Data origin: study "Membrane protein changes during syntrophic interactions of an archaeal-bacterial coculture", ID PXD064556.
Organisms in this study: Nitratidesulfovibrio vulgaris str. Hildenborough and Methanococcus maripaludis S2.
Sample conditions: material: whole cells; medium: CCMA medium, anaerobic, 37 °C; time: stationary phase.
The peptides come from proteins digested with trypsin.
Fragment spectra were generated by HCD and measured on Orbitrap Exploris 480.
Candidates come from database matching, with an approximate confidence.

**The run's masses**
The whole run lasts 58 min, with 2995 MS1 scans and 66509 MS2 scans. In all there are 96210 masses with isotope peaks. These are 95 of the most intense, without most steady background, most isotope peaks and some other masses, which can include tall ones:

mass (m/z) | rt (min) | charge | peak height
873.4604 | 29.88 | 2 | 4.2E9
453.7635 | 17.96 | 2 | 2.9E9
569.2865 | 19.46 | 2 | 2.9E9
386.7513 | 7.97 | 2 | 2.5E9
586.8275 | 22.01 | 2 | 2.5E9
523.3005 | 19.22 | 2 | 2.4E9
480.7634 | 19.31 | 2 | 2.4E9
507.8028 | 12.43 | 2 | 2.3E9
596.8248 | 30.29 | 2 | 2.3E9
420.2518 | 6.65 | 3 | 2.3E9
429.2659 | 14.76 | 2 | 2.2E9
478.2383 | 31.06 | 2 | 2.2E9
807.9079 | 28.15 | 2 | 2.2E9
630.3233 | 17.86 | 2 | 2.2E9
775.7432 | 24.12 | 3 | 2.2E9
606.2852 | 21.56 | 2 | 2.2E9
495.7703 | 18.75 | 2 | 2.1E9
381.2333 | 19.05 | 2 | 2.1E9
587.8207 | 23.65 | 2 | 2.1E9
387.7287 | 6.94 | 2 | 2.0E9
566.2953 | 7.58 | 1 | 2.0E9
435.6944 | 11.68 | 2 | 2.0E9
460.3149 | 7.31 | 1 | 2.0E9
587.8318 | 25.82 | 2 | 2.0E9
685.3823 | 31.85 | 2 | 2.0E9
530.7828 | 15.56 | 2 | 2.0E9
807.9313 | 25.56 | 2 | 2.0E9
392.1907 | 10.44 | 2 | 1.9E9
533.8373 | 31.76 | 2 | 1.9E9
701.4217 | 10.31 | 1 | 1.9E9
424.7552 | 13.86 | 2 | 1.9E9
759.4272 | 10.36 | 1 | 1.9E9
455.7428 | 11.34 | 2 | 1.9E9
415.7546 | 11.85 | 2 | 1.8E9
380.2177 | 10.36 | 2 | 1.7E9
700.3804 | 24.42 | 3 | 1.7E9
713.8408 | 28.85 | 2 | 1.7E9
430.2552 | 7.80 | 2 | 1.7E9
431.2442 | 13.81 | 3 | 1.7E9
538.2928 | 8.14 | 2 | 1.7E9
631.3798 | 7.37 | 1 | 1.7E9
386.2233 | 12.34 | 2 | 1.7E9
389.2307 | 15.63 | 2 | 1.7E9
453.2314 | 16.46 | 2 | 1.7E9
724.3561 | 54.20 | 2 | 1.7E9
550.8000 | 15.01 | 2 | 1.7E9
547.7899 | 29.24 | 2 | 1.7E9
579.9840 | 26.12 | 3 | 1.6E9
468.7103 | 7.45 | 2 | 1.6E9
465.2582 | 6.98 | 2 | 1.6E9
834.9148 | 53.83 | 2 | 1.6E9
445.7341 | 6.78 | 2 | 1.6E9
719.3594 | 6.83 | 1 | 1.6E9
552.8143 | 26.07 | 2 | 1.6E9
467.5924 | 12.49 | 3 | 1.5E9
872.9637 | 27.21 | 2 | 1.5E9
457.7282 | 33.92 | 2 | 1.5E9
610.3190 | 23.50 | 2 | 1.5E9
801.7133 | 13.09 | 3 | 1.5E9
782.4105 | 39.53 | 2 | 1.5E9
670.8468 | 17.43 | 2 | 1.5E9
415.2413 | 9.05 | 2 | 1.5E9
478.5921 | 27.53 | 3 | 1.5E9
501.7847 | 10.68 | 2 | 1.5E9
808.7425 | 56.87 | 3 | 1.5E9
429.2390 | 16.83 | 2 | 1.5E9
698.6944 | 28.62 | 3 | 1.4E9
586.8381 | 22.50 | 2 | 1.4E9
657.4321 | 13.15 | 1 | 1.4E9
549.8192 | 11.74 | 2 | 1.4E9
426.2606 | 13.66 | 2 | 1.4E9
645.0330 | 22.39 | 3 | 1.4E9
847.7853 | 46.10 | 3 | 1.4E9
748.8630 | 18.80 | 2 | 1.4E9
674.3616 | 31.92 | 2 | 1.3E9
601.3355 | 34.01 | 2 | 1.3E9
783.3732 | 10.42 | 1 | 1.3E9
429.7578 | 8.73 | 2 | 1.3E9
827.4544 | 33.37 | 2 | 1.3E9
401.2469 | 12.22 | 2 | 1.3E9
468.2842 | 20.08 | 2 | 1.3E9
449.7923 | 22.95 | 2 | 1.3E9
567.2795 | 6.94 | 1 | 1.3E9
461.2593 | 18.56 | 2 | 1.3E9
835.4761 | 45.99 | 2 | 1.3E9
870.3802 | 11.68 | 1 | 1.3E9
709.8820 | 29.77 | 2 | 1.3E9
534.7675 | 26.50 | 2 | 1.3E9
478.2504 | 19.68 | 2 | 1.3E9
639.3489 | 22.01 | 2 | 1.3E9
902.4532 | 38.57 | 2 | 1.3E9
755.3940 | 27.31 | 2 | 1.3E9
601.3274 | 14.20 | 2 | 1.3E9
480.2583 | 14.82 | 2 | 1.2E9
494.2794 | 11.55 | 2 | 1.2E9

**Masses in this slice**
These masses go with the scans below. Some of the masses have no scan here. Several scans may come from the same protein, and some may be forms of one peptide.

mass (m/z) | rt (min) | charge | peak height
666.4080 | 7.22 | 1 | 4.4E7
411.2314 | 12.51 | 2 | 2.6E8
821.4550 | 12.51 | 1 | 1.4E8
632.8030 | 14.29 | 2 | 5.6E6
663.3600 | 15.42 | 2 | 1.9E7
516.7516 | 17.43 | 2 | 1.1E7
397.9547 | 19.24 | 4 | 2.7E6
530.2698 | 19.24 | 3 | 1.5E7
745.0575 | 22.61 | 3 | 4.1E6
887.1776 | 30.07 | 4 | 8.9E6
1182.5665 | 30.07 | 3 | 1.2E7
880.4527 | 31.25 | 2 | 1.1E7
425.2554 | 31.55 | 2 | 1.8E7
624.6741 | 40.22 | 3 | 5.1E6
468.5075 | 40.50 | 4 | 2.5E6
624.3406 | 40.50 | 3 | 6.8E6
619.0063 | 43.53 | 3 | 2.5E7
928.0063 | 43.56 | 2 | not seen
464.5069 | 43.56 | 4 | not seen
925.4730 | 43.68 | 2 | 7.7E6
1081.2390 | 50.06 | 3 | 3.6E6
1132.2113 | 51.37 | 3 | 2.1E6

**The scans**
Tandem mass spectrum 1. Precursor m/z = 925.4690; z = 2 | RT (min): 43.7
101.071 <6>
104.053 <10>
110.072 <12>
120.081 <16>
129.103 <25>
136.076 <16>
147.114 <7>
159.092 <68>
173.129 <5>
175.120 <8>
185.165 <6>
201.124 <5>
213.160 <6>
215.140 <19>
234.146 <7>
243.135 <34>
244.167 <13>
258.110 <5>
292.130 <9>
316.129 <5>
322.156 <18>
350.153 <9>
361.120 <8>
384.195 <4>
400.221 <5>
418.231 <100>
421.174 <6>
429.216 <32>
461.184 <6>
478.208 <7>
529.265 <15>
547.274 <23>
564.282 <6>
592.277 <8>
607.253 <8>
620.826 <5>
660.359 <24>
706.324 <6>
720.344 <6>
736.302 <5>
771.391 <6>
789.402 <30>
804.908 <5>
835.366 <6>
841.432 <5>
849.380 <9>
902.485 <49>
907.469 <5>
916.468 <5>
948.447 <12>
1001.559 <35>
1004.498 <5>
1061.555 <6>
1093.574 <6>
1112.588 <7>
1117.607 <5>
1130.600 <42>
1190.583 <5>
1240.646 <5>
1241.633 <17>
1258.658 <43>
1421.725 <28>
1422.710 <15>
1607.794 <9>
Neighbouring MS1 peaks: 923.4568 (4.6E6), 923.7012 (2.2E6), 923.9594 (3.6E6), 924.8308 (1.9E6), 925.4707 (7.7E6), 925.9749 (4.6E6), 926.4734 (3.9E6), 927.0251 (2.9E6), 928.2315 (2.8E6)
What each peak is: 101.071 imm. Q; 129.103 y1-H2O; 136.076 imm. Y; 147.114 y1; 159.092 imm. W; 185.165 VL-CO internal; 213.160 VL internal; 215.140 a2; 234.146 y2; 243.135 b2; 258.110 QE internal; 292.130 YQ internal; 316.129 EW internal; 322.156 WY-CO internal; 350.153 WY internal; 400.221 y4-H2O; 418.231 y4; 421.174 YQE internal; 429.216 b3; 478.208 WYQ internal; 529.265 y5-H2O; 547.274 y5; 564.282 a4; 592.277 b4; 607.253 EWYQ internal; 620.826 y11-H2O++; 660.359 y6; 720.344 b5; 771.391 y7-H2O; 789.402 y7; 849.380 b6; 902.485 y8; 916.468 p-H2O++; 948.447 b7; 1001.559 y9; 1112.588 y10-H2O; 1130.600 y10; 1190.583 b9; 1240.646 y11-H2O; 1241.633 y11-NH3; 1258.658 y11; 1421.725 y12; 1607.794 y13
Match: IEWYQEVLELEPSSK (0.99)

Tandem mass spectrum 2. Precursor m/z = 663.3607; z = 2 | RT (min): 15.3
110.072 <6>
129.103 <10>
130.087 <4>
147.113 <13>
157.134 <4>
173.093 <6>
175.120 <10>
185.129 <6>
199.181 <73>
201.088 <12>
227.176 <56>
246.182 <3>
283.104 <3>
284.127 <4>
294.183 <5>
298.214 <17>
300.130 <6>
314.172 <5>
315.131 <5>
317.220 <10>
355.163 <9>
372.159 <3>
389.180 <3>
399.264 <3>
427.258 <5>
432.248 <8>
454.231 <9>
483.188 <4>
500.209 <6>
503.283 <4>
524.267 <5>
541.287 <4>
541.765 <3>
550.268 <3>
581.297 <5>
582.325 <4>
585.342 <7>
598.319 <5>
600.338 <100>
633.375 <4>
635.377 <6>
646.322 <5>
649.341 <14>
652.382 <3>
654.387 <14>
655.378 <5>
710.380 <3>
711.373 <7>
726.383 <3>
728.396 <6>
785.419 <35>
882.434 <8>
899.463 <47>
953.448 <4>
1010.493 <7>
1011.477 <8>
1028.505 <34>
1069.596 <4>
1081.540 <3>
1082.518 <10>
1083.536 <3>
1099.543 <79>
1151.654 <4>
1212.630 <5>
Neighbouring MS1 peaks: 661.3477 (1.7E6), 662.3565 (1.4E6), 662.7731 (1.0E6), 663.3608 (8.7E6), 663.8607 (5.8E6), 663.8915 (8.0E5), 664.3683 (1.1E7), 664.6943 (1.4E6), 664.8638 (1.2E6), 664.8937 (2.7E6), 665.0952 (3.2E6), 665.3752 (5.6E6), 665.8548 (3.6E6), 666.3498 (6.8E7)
What each peak is: 129.103 y1-H2O; 130.087 y1-NH3; 147.113 y1; 157.134 LA-CO internal; 173.093 AE-CO internal; 185.129 LA internal; 199.181 a2; 201.088 AE internal; 227.176 b2; 246.182 y2; 284.127 PAD internal; 298.214 b3; 300.130 NGQ internal; 314.172 LAE internal; 315.131 AEN internal; 317.220 y3; 355.163 PADA internal; 399.264 a4; 427.258 b4; 432.248 y4; 454.231 PADAV internal; 503.283 y5; 541.765 y11-NH3++; 581.297 b6-NH3; 582.325 y6-H2O; 598.319 b6; 600.338 y6; 710.380 y7-H2O; 711.373 y7-NH3; 726.383 b7; 728.396 y7; 785.419 y8; 882.434 y9-NH3; 899.463 y9; 1010.493 y10-H2O; 1011.477 y10-NH3; 1028.505 y10; 1081.540 y11-H2O; 1082.518 y11-NH3; 1099.543 y11; 1212.630 y12
Match: LLAENGQPADAVK (0.99)

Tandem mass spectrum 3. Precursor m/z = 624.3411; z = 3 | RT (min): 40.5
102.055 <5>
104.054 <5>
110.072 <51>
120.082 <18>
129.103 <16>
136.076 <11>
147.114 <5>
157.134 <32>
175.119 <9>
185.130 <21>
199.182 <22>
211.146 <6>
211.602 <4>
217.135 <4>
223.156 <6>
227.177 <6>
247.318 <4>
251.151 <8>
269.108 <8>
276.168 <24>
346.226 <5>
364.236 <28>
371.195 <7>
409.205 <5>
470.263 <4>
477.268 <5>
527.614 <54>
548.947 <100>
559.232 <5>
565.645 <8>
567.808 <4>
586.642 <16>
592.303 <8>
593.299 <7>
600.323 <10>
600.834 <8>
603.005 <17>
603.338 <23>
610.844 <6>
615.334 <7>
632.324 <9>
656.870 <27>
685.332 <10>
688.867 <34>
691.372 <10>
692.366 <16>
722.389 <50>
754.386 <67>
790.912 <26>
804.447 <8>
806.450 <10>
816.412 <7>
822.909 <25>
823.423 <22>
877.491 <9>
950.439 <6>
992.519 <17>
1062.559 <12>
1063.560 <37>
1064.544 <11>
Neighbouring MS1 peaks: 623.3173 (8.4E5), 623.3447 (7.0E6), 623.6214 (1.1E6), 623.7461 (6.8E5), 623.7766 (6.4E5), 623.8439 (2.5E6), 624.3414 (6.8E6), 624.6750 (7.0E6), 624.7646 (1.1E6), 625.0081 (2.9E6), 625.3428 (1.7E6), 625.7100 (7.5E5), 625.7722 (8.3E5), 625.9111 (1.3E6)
What each peak is: 102.055 imm. E; 104.054 imm. M; 110.072 imm. H; 175.119 y1; 199.182 a2; 227.177 b2; 276.168 y2; 346.226 b3-H2O; 364.236 b3; 477.268 b4-H2O; 548.947 y13+++; 567.808 y9++; 586.642 y14+++; 600.323 y10-CH4SO++; 603.005 p-CH4SO+++; 603.338 p-CH4SO+++ iso1; 632.324 y10++; 656.870 y11-CH4SO++; 688.867 y11++; 722.389 y12-CH4SO++; 754.386 y12++; 790.912 y13-CH4SO++; 822.909 y13++
Match: LLHMLEM[Oxidation]LAERLETR (0.99)

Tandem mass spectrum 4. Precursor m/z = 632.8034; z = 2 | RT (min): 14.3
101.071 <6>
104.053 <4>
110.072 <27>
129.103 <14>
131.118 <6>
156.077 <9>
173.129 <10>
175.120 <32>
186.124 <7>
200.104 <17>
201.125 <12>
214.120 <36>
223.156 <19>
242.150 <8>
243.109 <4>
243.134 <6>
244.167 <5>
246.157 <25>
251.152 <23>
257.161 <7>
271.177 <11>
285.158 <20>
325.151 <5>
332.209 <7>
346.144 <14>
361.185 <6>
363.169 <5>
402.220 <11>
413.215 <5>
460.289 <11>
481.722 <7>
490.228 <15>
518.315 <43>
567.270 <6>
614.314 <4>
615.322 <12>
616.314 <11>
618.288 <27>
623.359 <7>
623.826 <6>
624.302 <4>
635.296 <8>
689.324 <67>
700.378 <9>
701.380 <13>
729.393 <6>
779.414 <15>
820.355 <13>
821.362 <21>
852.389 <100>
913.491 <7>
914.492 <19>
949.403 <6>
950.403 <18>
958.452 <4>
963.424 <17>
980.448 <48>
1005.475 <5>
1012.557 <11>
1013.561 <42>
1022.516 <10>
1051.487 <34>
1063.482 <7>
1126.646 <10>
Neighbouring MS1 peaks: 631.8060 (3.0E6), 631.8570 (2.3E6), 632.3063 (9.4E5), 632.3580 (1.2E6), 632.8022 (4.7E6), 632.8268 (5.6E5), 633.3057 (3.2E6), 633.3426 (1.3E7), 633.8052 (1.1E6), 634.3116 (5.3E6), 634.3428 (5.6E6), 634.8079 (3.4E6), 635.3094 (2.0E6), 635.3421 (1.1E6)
What each peak is: 101.071 imm. Q; 175.120 y1; 186.124 a3; 200.104 AQ internal; 214.120 b3; 246.157 y2; 257.161 a4; 285.158 b4; 361.185 y3; 363.169 AQY internal; 413.215 b5; 481.722 y8-H2O++; 490.228 y4; 567.270 y10-NH3++; 618.288 y5; 689.324 y6; 852.389 y7; 963.424 y8-NH3; 980.448 y8; 1051.487 y9
Match: GGVAQYAQEDAR (0.99)

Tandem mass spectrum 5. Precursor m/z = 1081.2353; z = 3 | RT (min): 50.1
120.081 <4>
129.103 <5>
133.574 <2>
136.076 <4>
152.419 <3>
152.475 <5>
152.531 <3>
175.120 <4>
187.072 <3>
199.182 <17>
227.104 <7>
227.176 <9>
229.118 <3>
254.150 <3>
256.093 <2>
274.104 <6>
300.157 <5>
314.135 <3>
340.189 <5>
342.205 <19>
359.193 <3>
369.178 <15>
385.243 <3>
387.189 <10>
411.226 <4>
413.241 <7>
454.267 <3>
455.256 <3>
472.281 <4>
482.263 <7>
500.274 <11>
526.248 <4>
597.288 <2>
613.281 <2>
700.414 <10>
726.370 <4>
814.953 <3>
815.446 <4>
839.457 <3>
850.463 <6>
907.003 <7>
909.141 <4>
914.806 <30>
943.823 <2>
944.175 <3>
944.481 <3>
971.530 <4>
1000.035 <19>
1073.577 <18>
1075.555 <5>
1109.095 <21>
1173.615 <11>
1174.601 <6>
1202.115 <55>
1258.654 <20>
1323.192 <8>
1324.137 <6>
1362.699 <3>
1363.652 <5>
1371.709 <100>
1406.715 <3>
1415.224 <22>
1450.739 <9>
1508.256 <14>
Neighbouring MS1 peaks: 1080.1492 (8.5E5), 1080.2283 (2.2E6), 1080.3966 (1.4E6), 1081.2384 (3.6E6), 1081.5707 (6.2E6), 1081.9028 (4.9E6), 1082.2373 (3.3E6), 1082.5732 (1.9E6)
What each peak is: 120.081 imm. F; 175.120 y1; 187.072 DA internal; 199.182 a2; 227.104 PE internal; 227.176 b2; 229.118 LD internal; 256.093 DAS-H2O internal; 274.104 DAS internal; 300.157 LDA internal; 314.135 SPE internal; 340.189 PEL internal; 342.205 b3; 385.243 a4; 387.189 LDAS internal; 413.241 b4; 472.281 a5; 482.263 b5-H2O; 500.274 b5; 597.288 PELGEA internal; 700.414 y6; 726.370 b7; 814.953 y14++; 815.446 y7; 839.457 b8; 850.463 y15++; 907.003 y16++; 971.530 y8; 1000.035 y18++; 1073.577 y19++; 1075.555 p-NH3+++; 1109.095 y20++; 1173.615 y21++; 1202.115 y22++; 1258.654 y23++; 1323.192 y24++; 1362.699 y25-H2O++; 1371.709 y25++; 1406.715 y26-NH3++; 1415.224 y26++; 1450.739 y27++; 1508.256 y28++
Match: ILDASPELGEAFGEIASQSEIIRDIGNIQR (0.99)

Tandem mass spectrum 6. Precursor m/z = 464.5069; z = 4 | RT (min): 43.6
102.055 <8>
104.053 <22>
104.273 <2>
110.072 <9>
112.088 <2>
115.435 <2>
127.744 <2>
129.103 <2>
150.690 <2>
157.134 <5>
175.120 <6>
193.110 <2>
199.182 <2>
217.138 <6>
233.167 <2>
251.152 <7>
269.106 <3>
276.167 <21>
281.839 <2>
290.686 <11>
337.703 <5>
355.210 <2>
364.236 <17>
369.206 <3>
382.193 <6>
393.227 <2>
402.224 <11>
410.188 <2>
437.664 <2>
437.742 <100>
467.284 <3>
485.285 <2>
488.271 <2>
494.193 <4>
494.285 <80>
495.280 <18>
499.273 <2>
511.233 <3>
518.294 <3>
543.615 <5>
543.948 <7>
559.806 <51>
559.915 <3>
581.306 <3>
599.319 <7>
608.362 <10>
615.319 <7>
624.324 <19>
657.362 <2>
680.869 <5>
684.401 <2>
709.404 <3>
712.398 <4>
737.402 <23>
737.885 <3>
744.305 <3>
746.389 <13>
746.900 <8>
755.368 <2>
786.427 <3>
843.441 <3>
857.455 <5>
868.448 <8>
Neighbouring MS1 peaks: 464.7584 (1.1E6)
Against scan 3, this peptide measures about 16.00 Da lighter. The peaks in common include scan 3's b3, y1 and y2. Moved by the same mass, divided by the ion's charge: scan 3's y9++ to 559.806, y10++ to 624.324, y11++ to 680.869, y12++ to 746.389, y13+++ to 543.615.
What each peak is: 102.055 imm. E; 104.053 imm. M; 110.072 imm. H; 112.088 imm. R-NH3; 175.120 y1; 199.182 a2; 251.152 LH internal; 269.106 HM internal; 276.167 y2; 337.703 y5++; 364.236 b3; 369.206 b6++; 382.193 LHM internal; 402.224 y6++; 437.742 y7++; 467.284 a4; 494.285 y8++; 495.280 b4; 511.233 HMLE internal; 518.294 y4; 543.615 y13+++; 543.948 y13+++ iso1; 559.806 y9++; 581.306 y14+++; 608.362 b5; 615.319 y10-H2O++; 624.324 y10++; 680.869 y11++; 709.404 a6; 737.402 b6; 746.389 y12++; 857.455 y7-NH3; 868.448 b7
Match: LLHMLEMLAERLETR (0.99)

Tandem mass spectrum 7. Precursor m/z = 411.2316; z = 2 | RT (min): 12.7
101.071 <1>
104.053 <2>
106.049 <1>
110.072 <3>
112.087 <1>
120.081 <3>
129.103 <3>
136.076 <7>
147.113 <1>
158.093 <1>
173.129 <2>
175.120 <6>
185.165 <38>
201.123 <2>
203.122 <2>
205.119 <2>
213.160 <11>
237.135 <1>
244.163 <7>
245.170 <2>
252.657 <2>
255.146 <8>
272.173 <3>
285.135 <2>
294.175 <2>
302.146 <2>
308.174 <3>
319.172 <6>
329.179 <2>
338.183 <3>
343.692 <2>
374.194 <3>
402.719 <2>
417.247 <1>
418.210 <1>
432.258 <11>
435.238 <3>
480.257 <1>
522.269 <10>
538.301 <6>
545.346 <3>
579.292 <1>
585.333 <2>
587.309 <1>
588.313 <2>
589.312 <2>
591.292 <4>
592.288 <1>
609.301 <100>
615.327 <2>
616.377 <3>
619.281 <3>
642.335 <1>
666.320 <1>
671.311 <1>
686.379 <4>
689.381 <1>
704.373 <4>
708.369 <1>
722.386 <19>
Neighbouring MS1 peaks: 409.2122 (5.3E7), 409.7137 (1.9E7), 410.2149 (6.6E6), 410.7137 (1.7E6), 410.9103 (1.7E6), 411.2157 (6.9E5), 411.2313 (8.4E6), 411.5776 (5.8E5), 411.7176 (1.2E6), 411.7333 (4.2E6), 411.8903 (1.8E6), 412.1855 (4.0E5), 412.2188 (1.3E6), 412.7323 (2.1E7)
What each peak is: 112.087 imm. R-NH3; 136.076 imm. Y; 158.093 y1-NH3; 173.129 LS-CO internal; 175.120 y1; 185.165 a2; 201.123 LS internal; 213.160 b2; 255.146 y2-NH3; 272.173 y2; 402.719 p-NH3++; 418.210 y3-NH3; 435.238 y3; 522.269 y4; 591.292 y5-H2O; 609.301 y5; 704.373 y6-H2O; 722.386 y6
Match: VLSSYPR (0.98)
Probable second peptide in the scan: VHHLQAIISGR/3 at m/z 410.91, with 237.135 b2; 319.172 y3; 374.194 b3; 432.258 y4; 545.346 y5; 616.377 y6; 686.379 b6

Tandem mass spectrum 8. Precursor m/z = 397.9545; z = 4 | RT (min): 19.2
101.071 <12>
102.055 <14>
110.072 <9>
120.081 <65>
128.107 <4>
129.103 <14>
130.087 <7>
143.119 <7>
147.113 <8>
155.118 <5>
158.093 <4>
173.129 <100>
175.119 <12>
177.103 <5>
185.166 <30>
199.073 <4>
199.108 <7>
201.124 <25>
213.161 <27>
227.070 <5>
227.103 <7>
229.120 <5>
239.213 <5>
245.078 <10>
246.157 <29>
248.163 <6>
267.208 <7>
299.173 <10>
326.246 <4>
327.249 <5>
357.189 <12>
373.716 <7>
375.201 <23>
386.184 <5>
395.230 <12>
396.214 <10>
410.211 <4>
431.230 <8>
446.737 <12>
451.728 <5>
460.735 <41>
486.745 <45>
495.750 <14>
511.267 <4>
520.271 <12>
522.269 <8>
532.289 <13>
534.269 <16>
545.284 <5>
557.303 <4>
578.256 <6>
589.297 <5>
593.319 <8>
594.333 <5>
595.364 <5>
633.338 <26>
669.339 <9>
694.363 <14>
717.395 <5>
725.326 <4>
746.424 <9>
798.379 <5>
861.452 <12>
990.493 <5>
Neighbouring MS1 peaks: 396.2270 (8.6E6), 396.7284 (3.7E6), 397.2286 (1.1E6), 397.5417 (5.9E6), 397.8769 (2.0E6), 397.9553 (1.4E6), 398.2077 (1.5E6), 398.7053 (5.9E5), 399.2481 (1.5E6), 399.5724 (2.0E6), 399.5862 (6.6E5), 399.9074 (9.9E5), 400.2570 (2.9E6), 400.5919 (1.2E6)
What each peak is: 102.055 imm. E; 110.072 imm. H; 120.081 imm. F; 158.093 y1-NH3; 175.119 y1; 246.157 y2; 357.189 y3-H2O; 375.201 y3; 396.214 b7++; 451.728 b8-H2O++; 460.735 b8++; 522.269 y4; 534.269 b9++; 557.303 b5; 669.339 y5; 694.363 b6; 798.379 y6
Match: TGLERHPEFFEAR (0.99)
Probable second peptide in the scan: TVEDITHFTK/3 at m/z 397.54, with 147.113 y1; 201.124 b2; 248.163 y2; 395.230 y3; 532.289 y4; 633.338 y5; 746.424 y6; 861.452 y7; 990.493 y8

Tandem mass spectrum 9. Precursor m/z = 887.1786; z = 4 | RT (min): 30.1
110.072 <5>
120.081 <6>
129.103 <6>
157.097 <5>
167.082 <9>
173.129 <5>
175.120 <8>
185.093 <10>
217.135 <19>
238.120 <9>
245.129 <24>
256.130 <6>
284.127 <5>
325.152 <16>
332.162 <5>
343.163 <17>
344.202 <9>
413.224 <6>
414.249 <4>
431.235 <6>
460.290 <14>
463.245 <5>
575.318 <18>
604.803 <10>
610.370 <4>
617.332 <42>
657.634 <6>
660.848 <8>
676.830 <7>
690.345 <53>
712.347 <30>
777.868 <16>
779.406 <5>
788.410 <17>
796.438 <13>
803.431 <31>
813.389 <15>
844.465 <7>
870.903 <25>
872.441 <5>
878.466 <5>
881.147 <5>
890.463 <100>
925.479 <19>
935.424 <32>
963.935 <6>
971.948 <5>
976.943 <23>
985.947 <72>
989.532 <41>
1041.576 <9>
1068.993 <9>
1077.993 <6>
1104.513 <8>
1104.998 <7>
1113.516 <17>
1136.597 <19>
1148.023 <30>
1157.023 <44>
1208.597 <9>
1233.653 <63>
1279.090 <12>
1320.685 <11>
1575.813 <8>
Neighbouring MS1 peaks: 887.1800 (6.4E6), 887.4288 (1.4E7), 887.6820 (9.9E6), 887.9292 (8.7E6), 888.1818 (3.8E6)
What each peak is: 120.081 imm. F; 157.097 PS-CO internal; 167.082 PS-H2O internal; 175.120 y1; 185.093 PS internal; 217.135 PF-CO internal; 238.120 PSA-H2O internal; 245.129 PF internal; 256.130 PSA internal; 284.127 PAD internal; 332.162 SPF internal; 343.163 PSAS internal; 344.202 PFV internal; 414.249 b3; 431.235 SPFV internal; 460.290 y4; 463.245 b8++; 575.318 y5; 604.803 b11++; 610.370 b5; 617.332 y11++; 657.634 b19+++; 660.848 y12++; 676.830 b13++; 690.345 y6; 712.347 b14++; 777.868 b15++; 779.406 b7-NH3; 788.410 y15++; 796.438 b7; 803.431 y7; 813.389 b16++; 870.903 b17++; 890.463 y8; 925.479 b8; 935.424 b18++; 976.943 b19-H2O++; 985.947 b19++; 989.532 y9; 1068.993 b21-H2O++; 1077.993 b21++; 1104.513 b22-H2O++; 1104.998 b22-NH3++; 1113.516 b22++; 1136.597 y10; 1148.023 b23-H2O++; 1157.023 b23++; 1208.597 b11; 1233.653 y11; 1279.090 b25++; 1320.685 y12; 1575.813 y15
Match: RKEPVADEPADSGAMADETPSASPFVSLDDTALR (0.99)

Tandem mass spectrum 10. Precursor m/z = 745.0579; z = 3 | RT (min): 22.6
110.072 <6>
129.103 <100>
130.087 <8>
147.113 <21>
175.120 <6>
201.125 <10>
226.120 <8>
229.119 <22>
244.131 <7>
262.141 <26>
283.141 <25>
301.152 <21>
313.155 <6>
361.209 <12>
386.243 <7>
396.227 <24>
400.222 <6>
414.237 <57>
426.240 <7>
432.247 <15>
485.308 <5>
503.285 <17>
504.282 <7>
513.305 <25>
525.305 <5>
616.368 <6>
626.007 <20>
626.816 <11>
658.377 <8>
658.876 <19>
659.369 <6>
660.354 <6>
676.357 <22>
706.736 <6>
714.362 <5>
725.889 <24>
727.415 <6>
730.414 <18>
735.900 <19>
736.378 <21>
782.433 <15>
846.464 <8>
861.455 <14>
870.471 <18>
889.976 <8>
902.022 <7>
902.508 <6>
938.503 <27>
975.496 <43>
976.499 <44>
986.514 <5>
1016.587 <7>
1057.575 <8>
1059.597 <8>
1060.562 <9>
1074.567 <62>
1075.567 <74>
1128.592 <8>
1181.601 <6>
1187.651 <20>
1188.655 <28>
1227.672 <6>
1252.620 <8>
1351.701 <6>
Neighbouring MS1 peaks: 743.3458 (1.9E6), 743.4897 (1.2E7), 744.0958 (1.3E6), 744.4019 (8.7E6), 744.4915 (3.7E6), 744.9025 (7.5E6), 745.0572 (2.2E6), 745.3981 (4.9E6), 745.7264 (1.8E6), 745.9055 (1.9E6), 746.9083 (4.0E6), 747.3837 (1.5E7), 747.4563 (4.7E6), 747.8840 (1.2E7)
What each peak is: 110.072 imm. H; 129.103 y1-H2O; 130.087 y1-NH3; 147.113 y1; 201.125 a2; 229.119 b2; 426.240 PSQL internal; 525.305 PSQLV internal; 626.007 y18+++; 626.816 y12++; 676.357 y13++; 725.889 y14++; 782.433 y15++; 846.464 y16++; 870.471 y8; 889.976 y17++; 938.503 y18++; 1181.601 y11; 1351.701 y13
Match: LDEPSQLVVASSHPQAEAVQK (0.98)
Probable second peptide in the scan: GDKIVNMNIAAVDK/2 at m/z 744.40, with 262.141 y2; 301.152 b3; 361.209 y3; 414.237 b4; 432.247 y4; 503.285 y5; 513.305 b5; 616.368 y6; 730.414 y7; 861.455 y8; 975.496 y9; 1074.567 y10; 1187.651 y11

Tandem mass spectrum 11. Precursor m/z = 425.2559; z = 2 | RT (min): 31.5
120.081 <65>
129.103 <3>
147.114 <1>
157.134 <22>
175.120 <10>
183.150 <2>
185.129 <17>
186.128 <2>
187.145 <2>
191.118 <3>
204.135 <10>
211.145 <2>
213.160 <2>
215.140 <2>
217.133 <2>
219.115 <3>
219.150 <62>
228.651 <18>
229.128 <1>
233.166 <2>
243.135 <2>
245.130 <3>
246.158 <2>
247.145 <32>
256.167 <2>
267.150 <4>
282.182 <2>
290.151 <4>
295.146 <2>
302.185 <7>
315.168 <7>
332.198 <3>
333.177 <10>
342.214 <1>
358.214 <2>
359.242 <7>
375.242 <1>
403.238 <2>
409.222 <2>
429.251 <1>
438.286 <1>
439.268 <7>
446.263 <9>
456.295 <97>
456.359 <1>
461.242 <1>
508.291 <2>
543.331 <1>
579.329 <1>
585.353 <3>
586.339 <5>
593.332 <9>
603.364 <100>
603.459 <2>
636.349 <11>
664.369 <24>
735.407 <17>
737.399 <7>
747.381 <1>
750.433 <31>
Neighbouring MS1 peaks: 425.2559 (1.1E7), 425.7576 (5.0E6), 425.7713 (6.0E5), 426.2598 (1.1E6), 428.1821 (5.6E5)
What each peak is: 120.081 imm. F; 157.134 LA-CO internal; 175.120 y1; 183.150 PL-CO internal; 185.129 LA internal; 211.145 PL internal; 217.133 FP-CO internal; 219.150 a2; 228.651 y4++; 229.128 y2-NH3; 245.130 FP internal; 246.158 y2; 247.145 b2; 267.150 FF-CO internal; 282.182 PLA internal; 295.146 FF internal; 302.185 y5++; 342.214 y3-NH3; 358.214 FPL internal; 359.242 y3; 429.251 FPLA internal; 438.286 y4-H2O; 439.268 y4-NH3; 456.295 y4; 586.339 b5-H2O; 603.364 y5; 750.433 y6
Match: VFFPLAR (0.99)

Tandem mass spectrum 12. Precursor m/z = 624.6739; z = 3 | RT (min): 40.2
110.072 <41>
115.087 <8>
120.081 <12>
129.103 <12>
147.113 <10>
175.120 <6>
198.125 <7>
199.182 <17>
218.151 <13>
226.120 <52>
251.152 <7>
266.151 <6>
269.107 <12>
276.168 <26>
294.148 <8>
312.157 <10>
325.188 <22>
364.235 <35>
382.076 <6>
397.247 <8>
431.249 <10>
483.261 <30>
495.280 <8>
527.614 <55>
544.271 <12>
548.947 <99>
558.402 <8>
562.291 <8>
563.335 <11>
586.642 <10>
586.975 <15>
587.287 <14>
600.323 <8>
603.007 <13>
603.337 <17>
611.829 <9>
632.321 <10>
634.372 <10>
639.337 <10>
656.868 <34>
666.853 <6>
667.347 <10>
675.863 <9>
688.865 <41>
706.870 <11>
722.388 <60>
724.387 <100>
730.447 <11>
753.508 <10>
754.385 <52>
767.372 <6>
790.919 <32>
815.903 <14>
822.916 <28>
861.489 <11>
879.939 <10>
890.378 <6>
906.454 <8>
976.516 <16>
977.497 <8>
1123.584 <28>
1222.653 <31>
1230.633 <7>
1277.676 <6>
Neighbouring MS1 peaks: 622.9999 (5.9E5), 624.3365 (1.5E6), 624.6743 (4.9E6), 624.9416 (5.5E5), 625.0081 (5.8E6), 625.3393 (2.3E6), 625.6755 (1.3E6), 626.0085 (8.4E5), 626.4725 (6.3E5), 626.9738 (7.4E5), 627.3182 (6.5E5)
What each peak is: 110.072 imm. H; 175.120 y1; 199.182 a2; 276.168 y2; 364.235 b3; 495.280 b4; 548.947 y13+++; 586.642 y14+++; 586.975 y14+++ iso1; 600.323 y10-CH4SO++; 603.007 p-CH4SO+++; 603.337 p-CH4SO+++ iso1; 632.321 y10++; 656.868 y11-CH4SO++; 688.865 y11++; 722.388 y12-CH4SO++; 754.385 y12++; 790.919 y13-CH4SO++; 822.916 y13++
Match: LLHMLEM[Oxidation]LAERLETR picked at isotope +1 (0.90)

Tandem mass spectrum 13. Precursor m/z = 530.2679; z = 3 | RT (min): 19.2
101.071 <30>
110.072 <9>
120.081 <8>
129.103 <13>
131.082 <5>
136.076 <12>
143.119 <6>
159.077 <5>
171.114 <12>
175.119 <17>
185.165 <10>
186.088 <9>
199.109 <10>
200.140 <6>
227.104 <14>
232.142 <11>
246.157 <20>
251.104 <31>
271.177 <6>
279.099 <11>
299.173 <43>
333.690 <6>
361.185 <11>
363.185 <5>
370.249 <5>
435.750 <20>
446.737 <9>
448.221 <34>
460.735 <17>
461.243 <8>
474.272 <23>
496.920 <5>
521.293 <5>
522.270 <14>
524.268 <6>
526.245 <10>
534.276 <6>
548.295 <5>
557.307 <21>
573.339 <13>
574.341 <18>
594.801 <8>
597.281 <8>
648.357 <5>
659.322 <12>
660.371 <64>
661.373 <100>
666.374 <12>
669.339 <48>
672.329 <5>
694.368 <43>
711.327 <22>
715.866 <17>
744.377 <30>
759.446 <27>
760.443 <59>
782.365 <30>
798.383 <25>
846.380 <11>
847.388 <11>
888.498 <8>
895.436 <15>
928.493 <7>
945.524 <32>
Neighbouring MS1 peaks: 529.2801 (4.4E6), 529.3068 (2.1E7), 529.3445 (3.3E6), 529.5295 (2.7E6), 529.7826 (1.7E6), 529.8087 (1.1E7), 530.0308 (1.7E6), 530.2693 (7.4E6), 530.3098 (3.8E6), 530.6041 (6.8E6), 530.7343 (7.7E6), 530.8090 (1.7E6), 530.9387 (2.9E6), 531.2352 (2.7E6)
The same neutral mass as scan 8, at another charge and at about the same time. Recurring here: that scan's b5, b6, b8++, y1, y2, y4, y5 and y6.
What each peak is: 110.072 imm. H; 120.081 imm. F; 131.082 a2; 159.077 b2; 175.119 y1; 246.157 y2; 448.221 y7++; 460.735 b8++; 522.270 y4; 524.268 p-H2O+++; 557.307 b5; 594.801 y9++; 659.322 y10++; 666.374 a6; 669.339 y5; 672.329 b11++; 694.368 b6; 715.866 y11++; 744.377 y12++; 798.383 y6; 895.436 y7
Match: TGLERHPEFFEAR (0.99)
Probable second peptide in the scan: DYANAYGMR/2 at m/z 530.73, with 279.099 b2; 363.185 y3; 526.245 y4; 597.281 y5; 711.327 y6; 782.365 y7

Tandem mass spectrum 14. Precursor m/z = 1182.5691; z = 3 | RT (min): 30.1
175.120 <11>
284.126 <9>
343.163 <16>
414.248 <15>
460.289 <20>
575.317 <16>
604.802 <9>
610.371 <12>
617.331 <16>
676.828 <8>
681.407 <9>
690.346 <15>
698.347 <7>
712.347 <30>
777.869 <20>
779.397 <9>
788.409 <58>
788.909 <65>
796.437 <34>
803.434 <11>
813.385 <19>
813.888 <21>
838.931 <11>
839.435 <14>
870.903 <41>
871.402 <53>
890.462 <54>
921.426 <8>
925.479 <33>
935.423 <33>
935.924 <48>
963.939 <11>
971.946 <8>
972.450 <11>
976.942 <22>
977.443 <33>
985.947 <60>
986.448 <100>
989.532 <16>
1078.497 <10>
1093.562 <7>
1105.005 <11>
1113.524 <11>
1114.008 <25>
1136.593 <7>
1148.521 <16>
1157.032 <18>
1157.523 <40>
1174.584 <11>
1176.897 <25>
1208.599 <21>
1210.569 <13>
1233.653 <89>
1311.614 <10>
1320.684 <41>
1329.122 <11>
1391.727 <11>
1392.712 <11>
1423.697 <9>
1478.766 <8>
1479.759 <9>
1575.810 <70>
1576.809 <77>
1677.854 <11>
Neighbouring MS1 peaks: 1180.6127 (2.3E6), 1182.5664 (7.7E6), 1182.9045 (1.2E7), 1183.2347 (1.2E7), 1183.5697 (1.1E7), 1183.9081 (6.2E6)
The same neutral mass as scan 9, at another charge and at about the same time. Recurring here: scan 9's y8, y9, y10, y11, y11++, y12, y15 and y15++.
What each peak is: 175.120 y1; 284.126 PAD internal; 343.163 PSAS internal; 414.248 b3; 460.289 y4; 575.317 y5; 604.802 b11++; 610.371 b5; 617.331 y11++; 676.828 b13++; 681.407 b6; 690.346 y6; 712.347 b14++; 777.869 b15++; 788.409 y15++; 788.909 y15++ iso1; 796.437 b7; 803.434 y7; 813.385 b16++; 813.888 b16++ iso1; 838.931 y16++; 839.435 y16++ iso1; 870.903 b17++; 871.402 b17++ iso1; 890.462 y8; 925.479 b8; 935.423 b18++; 935.924 b18++ iso1; 976.942 b19-H2O++; 977.443 b19-NH3++; 985.947 b19++; 986.448 b19++ iso1; 989.532 y9; 1093.562 b10; 1105.005 b22-NH3++; 1136.593 y10; 1148.521 b23-NH3++; 1157.032 b23++; 1157.523 b23++ iso1; 1176.897 p-NH3+++; 1208.599 b11; 1233.653 y11; 1320.684 y12; 1391.727 y13; 1423.697 b14; 1478.766 y14; 1479.759 y14 iso1; 1575.810 y15; 1576.809 y15 iso1
Match: RKEPVADEPADSGAMADETPSASPFVSLDDTALR (0.99)

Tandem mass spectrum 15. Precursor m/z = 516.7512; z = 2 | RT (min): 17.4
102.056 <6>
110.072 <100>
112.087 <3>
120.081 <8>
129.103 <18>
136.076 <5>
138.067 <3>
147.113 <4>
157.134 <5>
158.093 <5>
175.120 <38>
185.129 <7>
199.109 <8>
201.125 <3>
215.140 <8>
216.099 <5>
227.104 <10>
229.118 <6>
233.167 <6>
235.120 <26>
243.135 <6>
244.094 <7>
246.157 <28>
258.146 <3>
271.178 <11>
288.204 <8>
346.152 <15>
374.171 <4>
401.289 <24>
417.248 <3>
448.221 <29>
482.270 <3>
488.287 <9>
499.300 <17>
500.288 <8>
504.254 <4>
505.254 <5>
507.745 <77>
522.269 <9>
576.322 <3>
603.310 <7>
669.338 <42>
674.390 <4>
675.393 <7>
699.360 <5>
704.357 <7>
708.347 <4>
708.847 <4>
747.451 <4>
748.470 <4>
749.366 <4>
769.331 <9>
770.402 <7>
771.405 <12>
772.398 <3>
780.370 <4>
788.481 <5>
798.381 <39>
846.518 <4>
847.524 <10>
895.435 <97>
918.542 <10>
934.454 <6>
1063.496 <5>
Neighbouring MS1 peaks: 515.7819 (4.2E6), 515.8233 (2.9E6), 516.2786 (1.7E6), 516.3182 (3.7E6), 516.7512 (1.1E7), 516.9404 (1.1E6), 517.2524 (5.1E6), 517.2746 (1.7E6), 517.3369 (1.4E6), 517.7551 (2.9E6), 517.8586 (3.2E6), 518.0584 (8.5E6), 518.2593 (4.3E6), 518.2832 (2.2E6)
Against scan 13, the neutral mass is about 556.29 Da lighter. Shared peaks include that scan's y1, y2, y4, y5, y6, y7 and y7++.
What each peak is: 102.056 imm. E; 110.072 imm. H; 112.087 imm. R-NH3; 120.081 imm. F; 158.093 y1-NH3; 175.120 y1; 199.109 PE-CO internal; 227.104 PE internal; 235.120 b2; 246.157 y2; 346.152 b3-H2O; 374.171 PEF internal; 448.221 y7++; 504.254 y4-H2O; 507.745 p-H2O++; 522.269 y4; 669.338 y5; 769.331 b6-H2O; 780.370 y6-H2O; 798.381 y6; 895.435 y7
Match: HPEFFEAR (0.99)

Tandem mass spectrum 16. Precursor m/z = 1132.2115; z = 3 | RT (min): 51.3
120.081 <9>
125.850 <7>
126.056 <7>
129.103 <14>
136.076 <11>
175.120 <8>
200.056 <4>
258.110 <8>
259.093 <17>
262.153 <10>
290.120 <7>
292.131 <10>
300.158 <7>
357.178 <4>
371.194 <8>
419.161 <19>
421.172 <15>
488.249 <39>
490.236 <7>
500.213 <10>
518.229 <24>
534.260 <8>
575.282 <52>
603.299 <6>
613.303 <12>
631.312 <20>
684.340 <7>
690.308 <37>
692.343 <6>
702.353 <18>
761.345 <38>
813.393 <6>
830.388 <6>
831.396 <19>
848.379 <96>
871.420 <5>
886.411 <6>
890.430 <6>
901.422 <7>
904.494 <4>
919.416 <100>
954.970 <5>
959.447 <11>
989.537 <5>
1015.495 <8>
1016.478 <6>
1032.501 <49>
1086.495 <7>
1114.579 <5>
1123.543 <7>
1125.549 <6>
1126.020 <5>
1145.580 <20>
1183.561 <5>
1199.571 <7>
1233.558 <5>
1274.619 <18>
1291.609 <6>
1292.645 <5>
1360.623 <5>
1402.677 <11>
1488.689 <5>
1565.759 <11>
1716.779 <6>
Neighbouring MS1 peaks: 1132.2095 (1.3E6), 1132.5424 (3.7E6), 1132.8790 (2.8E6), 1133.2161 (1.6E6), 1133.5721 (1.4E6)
What each peak is: 136.076 imm. Y; 175.120 y1; 258.110 EQ internal; 262.153 y2; 290.120 b3; 292.131 YQ internal; 300.158 AEV internal; 357.178 GALD internal; 371.194 QEL internal; 419.161 b4; 421.172 YQE internal; 488.249 y4; 490.236 a5; 500.213 b5-H2O; 518.229 b5; 534.260 IYQE internal; 575.282 y5; 613.303 b6-H2O; 631.312 b6; 684.340 b7-H2O; 690.308 y6; 702.353 b7; 761.345 y7; 813.393 b8-H2O; 831.396 b8; 848.379 y8; 919.416 y9; 959.447 b9; 1016.478 b10; 1032.501 y10; 1123.543 y21-H2O++; 1145.580 y11; 1274.619 y12; 1360.623 b13; 1402.677 y13; 1488.689 b15; 1565.759 y14; 1716.779 b17
Match: SMAEVLAEQGDTQGALDIYQELLASADSPESR (0.99)

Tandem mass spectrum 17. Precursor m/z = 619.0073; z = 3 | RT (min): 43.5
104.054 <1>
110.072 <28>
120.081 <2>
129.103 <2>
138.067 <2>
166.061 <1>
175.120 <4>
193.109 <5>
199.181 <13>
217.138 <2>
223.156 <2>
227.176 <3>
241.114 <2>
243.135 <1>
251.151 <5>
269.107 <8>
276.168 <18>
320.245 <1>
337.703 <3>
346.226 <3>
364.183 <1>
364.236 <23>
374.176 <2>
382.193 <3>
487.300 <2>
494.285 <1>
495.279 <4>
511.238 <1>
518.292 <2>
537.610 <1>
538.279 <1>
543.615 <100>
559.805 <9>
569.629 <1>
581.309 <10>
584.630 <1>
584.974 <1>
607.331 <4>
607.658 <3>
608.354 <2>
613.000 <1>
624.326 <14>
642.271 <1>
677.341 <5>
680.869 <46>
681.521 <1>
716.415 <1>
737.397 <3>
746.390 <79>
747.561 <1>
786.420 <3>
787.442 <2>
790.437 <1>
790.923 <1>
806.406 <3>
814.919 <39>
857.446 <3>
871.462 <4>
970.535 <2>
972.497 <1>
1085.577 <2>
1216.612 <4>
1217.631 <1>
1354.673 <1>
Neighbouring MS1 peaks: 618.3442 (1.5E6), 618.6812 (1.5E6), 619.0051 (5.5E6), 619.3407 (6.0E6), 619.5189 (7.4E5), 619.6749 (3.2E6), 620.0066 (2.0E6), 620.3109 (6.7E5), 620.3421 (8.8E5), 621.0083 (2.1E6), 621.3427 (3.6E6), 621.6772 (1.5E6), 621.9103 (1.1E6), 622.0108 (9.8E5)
The same neutral mass as scan 6, in a different charge state and at about the same time. The peaks in common include scan 6's y5++, y8++, y9++, y10++, y11++, y12++, y13+++ and y14+++.
What each peak is: 104.054 imm. M; 110.072 imm. H; 175.120 y1; 199.181 a2; 223.156 LH-CO internal; 227.176 b2; 241.114 HM-CO internal; 243.135 LE internal; 251.151 LH internal; 269.107 HM internal; 276.168 y2; 337.703 y5++; 346.226 b3-H2O; 364.236 b3; 374.176 MLE internal; 382.193 LHM internal; 494.285 y8++; 495.279 b4; 511.238 HMLE internal; 518.292 y4; 543.615 y13+++; 559.805 y9++; 581.309 y14+++; 613.000 p-H2O+++; 624.326 y10++; 680.869 y11++; 737.397 b6; 746.390 y12++; 786.420 y6-NH3; 806.406 y13-NH3++; 814.919 y13++; 857.446 y7-NH3; 871.462 y14++; 970.535 y8-NH3
Match: LLHMLEMLAERLETR (0.99)

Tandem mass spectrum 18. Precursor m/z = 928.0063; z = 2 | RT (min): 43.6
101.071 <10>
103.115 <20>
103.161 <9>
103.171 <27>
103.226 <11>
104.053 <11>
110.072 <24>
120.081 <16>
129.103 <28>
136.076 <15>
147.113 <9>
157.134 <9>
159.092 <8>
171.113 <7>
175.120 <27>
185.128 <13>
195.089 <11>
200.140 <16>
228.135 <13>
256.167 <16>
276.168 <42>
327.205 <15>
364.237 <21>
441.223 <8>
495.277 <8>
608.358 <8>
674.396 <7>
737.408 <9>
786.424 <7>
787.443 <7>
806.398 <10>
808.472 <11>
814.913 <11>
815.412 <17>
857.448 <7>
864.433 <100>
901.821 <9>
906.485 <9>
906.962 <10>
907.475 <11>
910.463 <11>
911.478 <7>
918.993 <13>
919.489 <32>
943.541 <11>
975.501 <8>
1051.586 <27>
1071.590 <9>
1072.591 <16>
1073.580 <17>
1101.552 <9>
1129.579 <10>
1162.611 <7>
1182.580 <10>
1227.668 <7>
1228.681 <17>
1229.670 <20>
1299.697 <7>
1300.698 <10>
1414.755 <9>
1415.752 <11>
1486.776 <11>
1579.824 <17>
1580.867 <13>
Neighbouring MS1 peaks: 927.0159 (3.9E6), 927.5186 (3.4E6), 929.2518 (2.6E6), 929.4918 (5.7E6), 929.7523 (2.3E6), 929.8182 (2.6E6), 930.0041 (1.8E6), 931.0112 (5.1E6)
The same neutral mass as scan 6, at another charge and at about the same time. Shared peaks include that scan's b3, b4, b5, b6, y1 and y2.
What each peak is: 104.053 imm. M; 110.072 imm. H; 175.120 y1; 276.168 y2; 364.237 b3; 495.277 b4; 608.358 b5; 674.396 y5; 737.408 b6; 786.424 y6-NH3; 806.398 y13-NH3++; 814.913 y13++; 815.412 y13++ iso1; 857.448 y7-NH3; 918.993 p-H2O++; 919.489 p-NH3++; 1579.824 b13
Match: LLHMLEMLAERLETR (0.99)

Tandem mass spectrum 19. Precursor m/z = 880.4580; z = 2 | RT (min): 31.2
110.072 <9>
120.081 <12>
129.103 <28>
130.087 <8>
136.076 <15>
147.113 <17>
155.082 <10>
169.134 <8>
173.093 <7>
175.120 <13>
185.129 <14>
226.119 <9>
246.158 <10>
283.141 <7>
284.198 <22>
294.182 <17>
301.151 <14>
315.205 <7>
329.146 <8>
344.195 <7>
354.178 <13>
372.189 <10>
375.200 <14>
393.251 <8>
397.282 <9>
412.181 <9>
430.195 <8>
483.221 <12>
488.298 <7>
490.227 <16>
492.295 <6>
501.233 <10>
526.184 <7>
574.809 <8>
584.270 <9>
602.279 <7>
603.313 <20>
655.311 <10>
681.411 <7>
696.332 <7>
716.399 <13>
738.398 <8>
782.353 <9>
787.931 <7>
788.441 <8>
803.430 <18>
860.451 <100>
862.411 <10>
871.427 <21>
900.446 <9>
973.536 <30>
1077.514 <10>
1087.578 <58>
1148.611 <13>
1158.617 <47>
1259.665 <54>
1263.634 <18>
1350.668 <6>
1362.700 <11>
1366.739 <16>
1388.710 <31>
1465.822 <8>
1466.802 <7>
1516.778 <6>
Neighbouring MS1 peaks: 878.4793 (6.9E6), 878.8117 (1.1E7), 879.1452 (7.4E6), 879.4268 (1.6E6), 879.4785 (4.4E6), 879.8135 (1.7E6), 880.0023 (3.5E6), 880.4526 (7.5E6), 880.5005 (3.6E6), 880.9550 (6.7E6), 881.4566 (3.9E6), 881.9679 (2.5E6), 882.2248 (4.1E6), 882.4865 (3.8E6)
What each peak is: 155.082 b2-H2O; 173.093 b2; 175.120 y1; 226.119 b3-H2O; 246.158 y2; 283.141 b4-H2O; 301.151 b4; 329.146 AGAE internal; 344.195 a5; 354.178 b5-H2O; 372.189 b5; 375.200 y3; 483.221 b6-H2O; 490.227 y4; 501.233 b6; 584.270 b7-H2O; 602.279 b7; 603.313 y5; 655.311 b8-H2O; 716.399 y6; 803.430 y7; 860.451 y8; 900.446 b10; 973.536 y9; 1087.578 y10; 1158.617 y11; 1259.665 y12; 1388.710 y13; 1516.778 y15
Match: ATAGAETANLGSIIDEAR (0.90)
Probable second peptide in the scan: LAVLVDGGVRDGVDVFK/2 at m/z 880.00, with 147.113 y1; 185.129 b2; 284.198 b3; 294.182 y2; 393.251 y3; 397.282 b4; 1148.611 y11; 1263.634 y12; 1362.700 y13; 1366.739 b14

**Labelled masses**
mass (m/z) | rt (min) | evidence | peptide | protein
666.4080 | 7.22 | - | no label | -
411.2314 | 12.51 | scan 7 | VLSSYPR | Tetratricopeptide repeat protein (Q72AZ7)
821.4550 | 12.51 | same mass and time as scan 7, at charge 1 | VLSSYPR | Tetratricopeptide repeat protein (Q72AZ7)
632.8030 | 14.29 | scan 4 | GGVAQYAQEDAR | Uncharacterized protein (Q72AY6)
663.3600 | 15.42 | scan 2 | LLAENGQPADAVK | Tetratricopeptide repeat protein (Q72AZ7)
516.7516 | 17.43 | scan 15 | HPEFFEAR | Tetratricopeptide repeat protein (Q72AZ7)
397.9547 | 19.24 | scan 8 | TGLERHPEFFEAR | Tetratricopeptide repeat protein (Q72AZ7)
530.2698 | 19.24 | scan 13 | TGLERHPEFFEAR | Tetratricopeptide repeat protein (Q72AZ7)
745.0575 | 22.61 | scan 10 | LDEPSQLVVASSHPQAEAVQK | Uncharacterized protein (Q72AY6)
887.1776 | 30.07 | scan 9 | RKEPVADEPADSGAMADETPSASPFVSLDDTALR | Tetratricopeptide repeat protein (Q72AZ7)
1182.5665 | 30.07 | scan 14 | RKEPVADEPADSGAMADETPSASPFVSLDDTALR | Tetratricopeptide repeat protein (Q72AZ7)
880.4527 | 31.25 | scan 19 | ATAGAETANLGSIIDEAR | Uncharacterized protein (Q72AY6)
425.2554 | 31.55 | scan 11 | VFFPLAR | Tetratricopeptide repeat protein (Q72AZ7)
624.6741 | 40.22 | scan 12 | LLHMLEM[Oxidation]LAERLETR picked at isotope +1 | Tetratricopeptide repeat protein (Q72AZ7)
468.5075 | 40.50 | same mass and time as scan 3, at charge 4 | LLHMLEM[Oxidation]LAERLETR | Tetratricopeptide repeat protein (Q72AZ7)
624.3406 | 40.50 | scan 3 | LLHMLEM[Oxidation]LAERLETR | Tetratricopeptide repeat protein (Q72AZ7)
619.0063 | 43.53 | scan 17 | LLHMLEMLAERLETR | Tetratricopeptide repeat protein (Q72AZ7)
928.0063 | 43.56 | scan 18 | LLHMLEMLAERLETR | Tetratricopeptide repeat protein (Q72AZ7)
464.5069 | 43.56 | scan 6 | LLHMLEMLAERLETR | Tetratricopeptide repeat protein (Q72AZ7)
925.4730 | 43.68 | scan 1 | IEWYQEVLELEPSSK | Tetratricopeptide repeat protein (Q72AZ7)
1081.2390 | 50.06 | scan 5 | ILDASPELGEAFGEIASQSEIIRDIGNIQR | Uncharacterized protein (Q72AY6)
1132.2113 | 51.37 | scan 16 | SMAEVLAEQGDTQGALDIYQELLASADSPESR | Tetratricopeptide repeat protein (Q72AZ7)

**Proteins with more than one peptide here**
- Scans 1, 2, 3, 6, 7, 8, 9, 11, 12, 13, 14, 15, 16, 17 and 18: 9 peptides of Tetratricopeptide repeat protein (DVU_1843, Q72AZ7, Nitratidesulfovibrio vulgaris). These scans cover residues 5-39, 43-55, 81-87, 153-186, 231-262 and 300-314 of its 317 residues.
- Scans 4, 5, 10 and 19: 4 peptides of Uncharacterized protein (DVU_1854, Q72AY6, Nitratidesulfovibrio vulgaris). These scans cover residues 62-79, 139-189 and 195-206 of its 230 residues.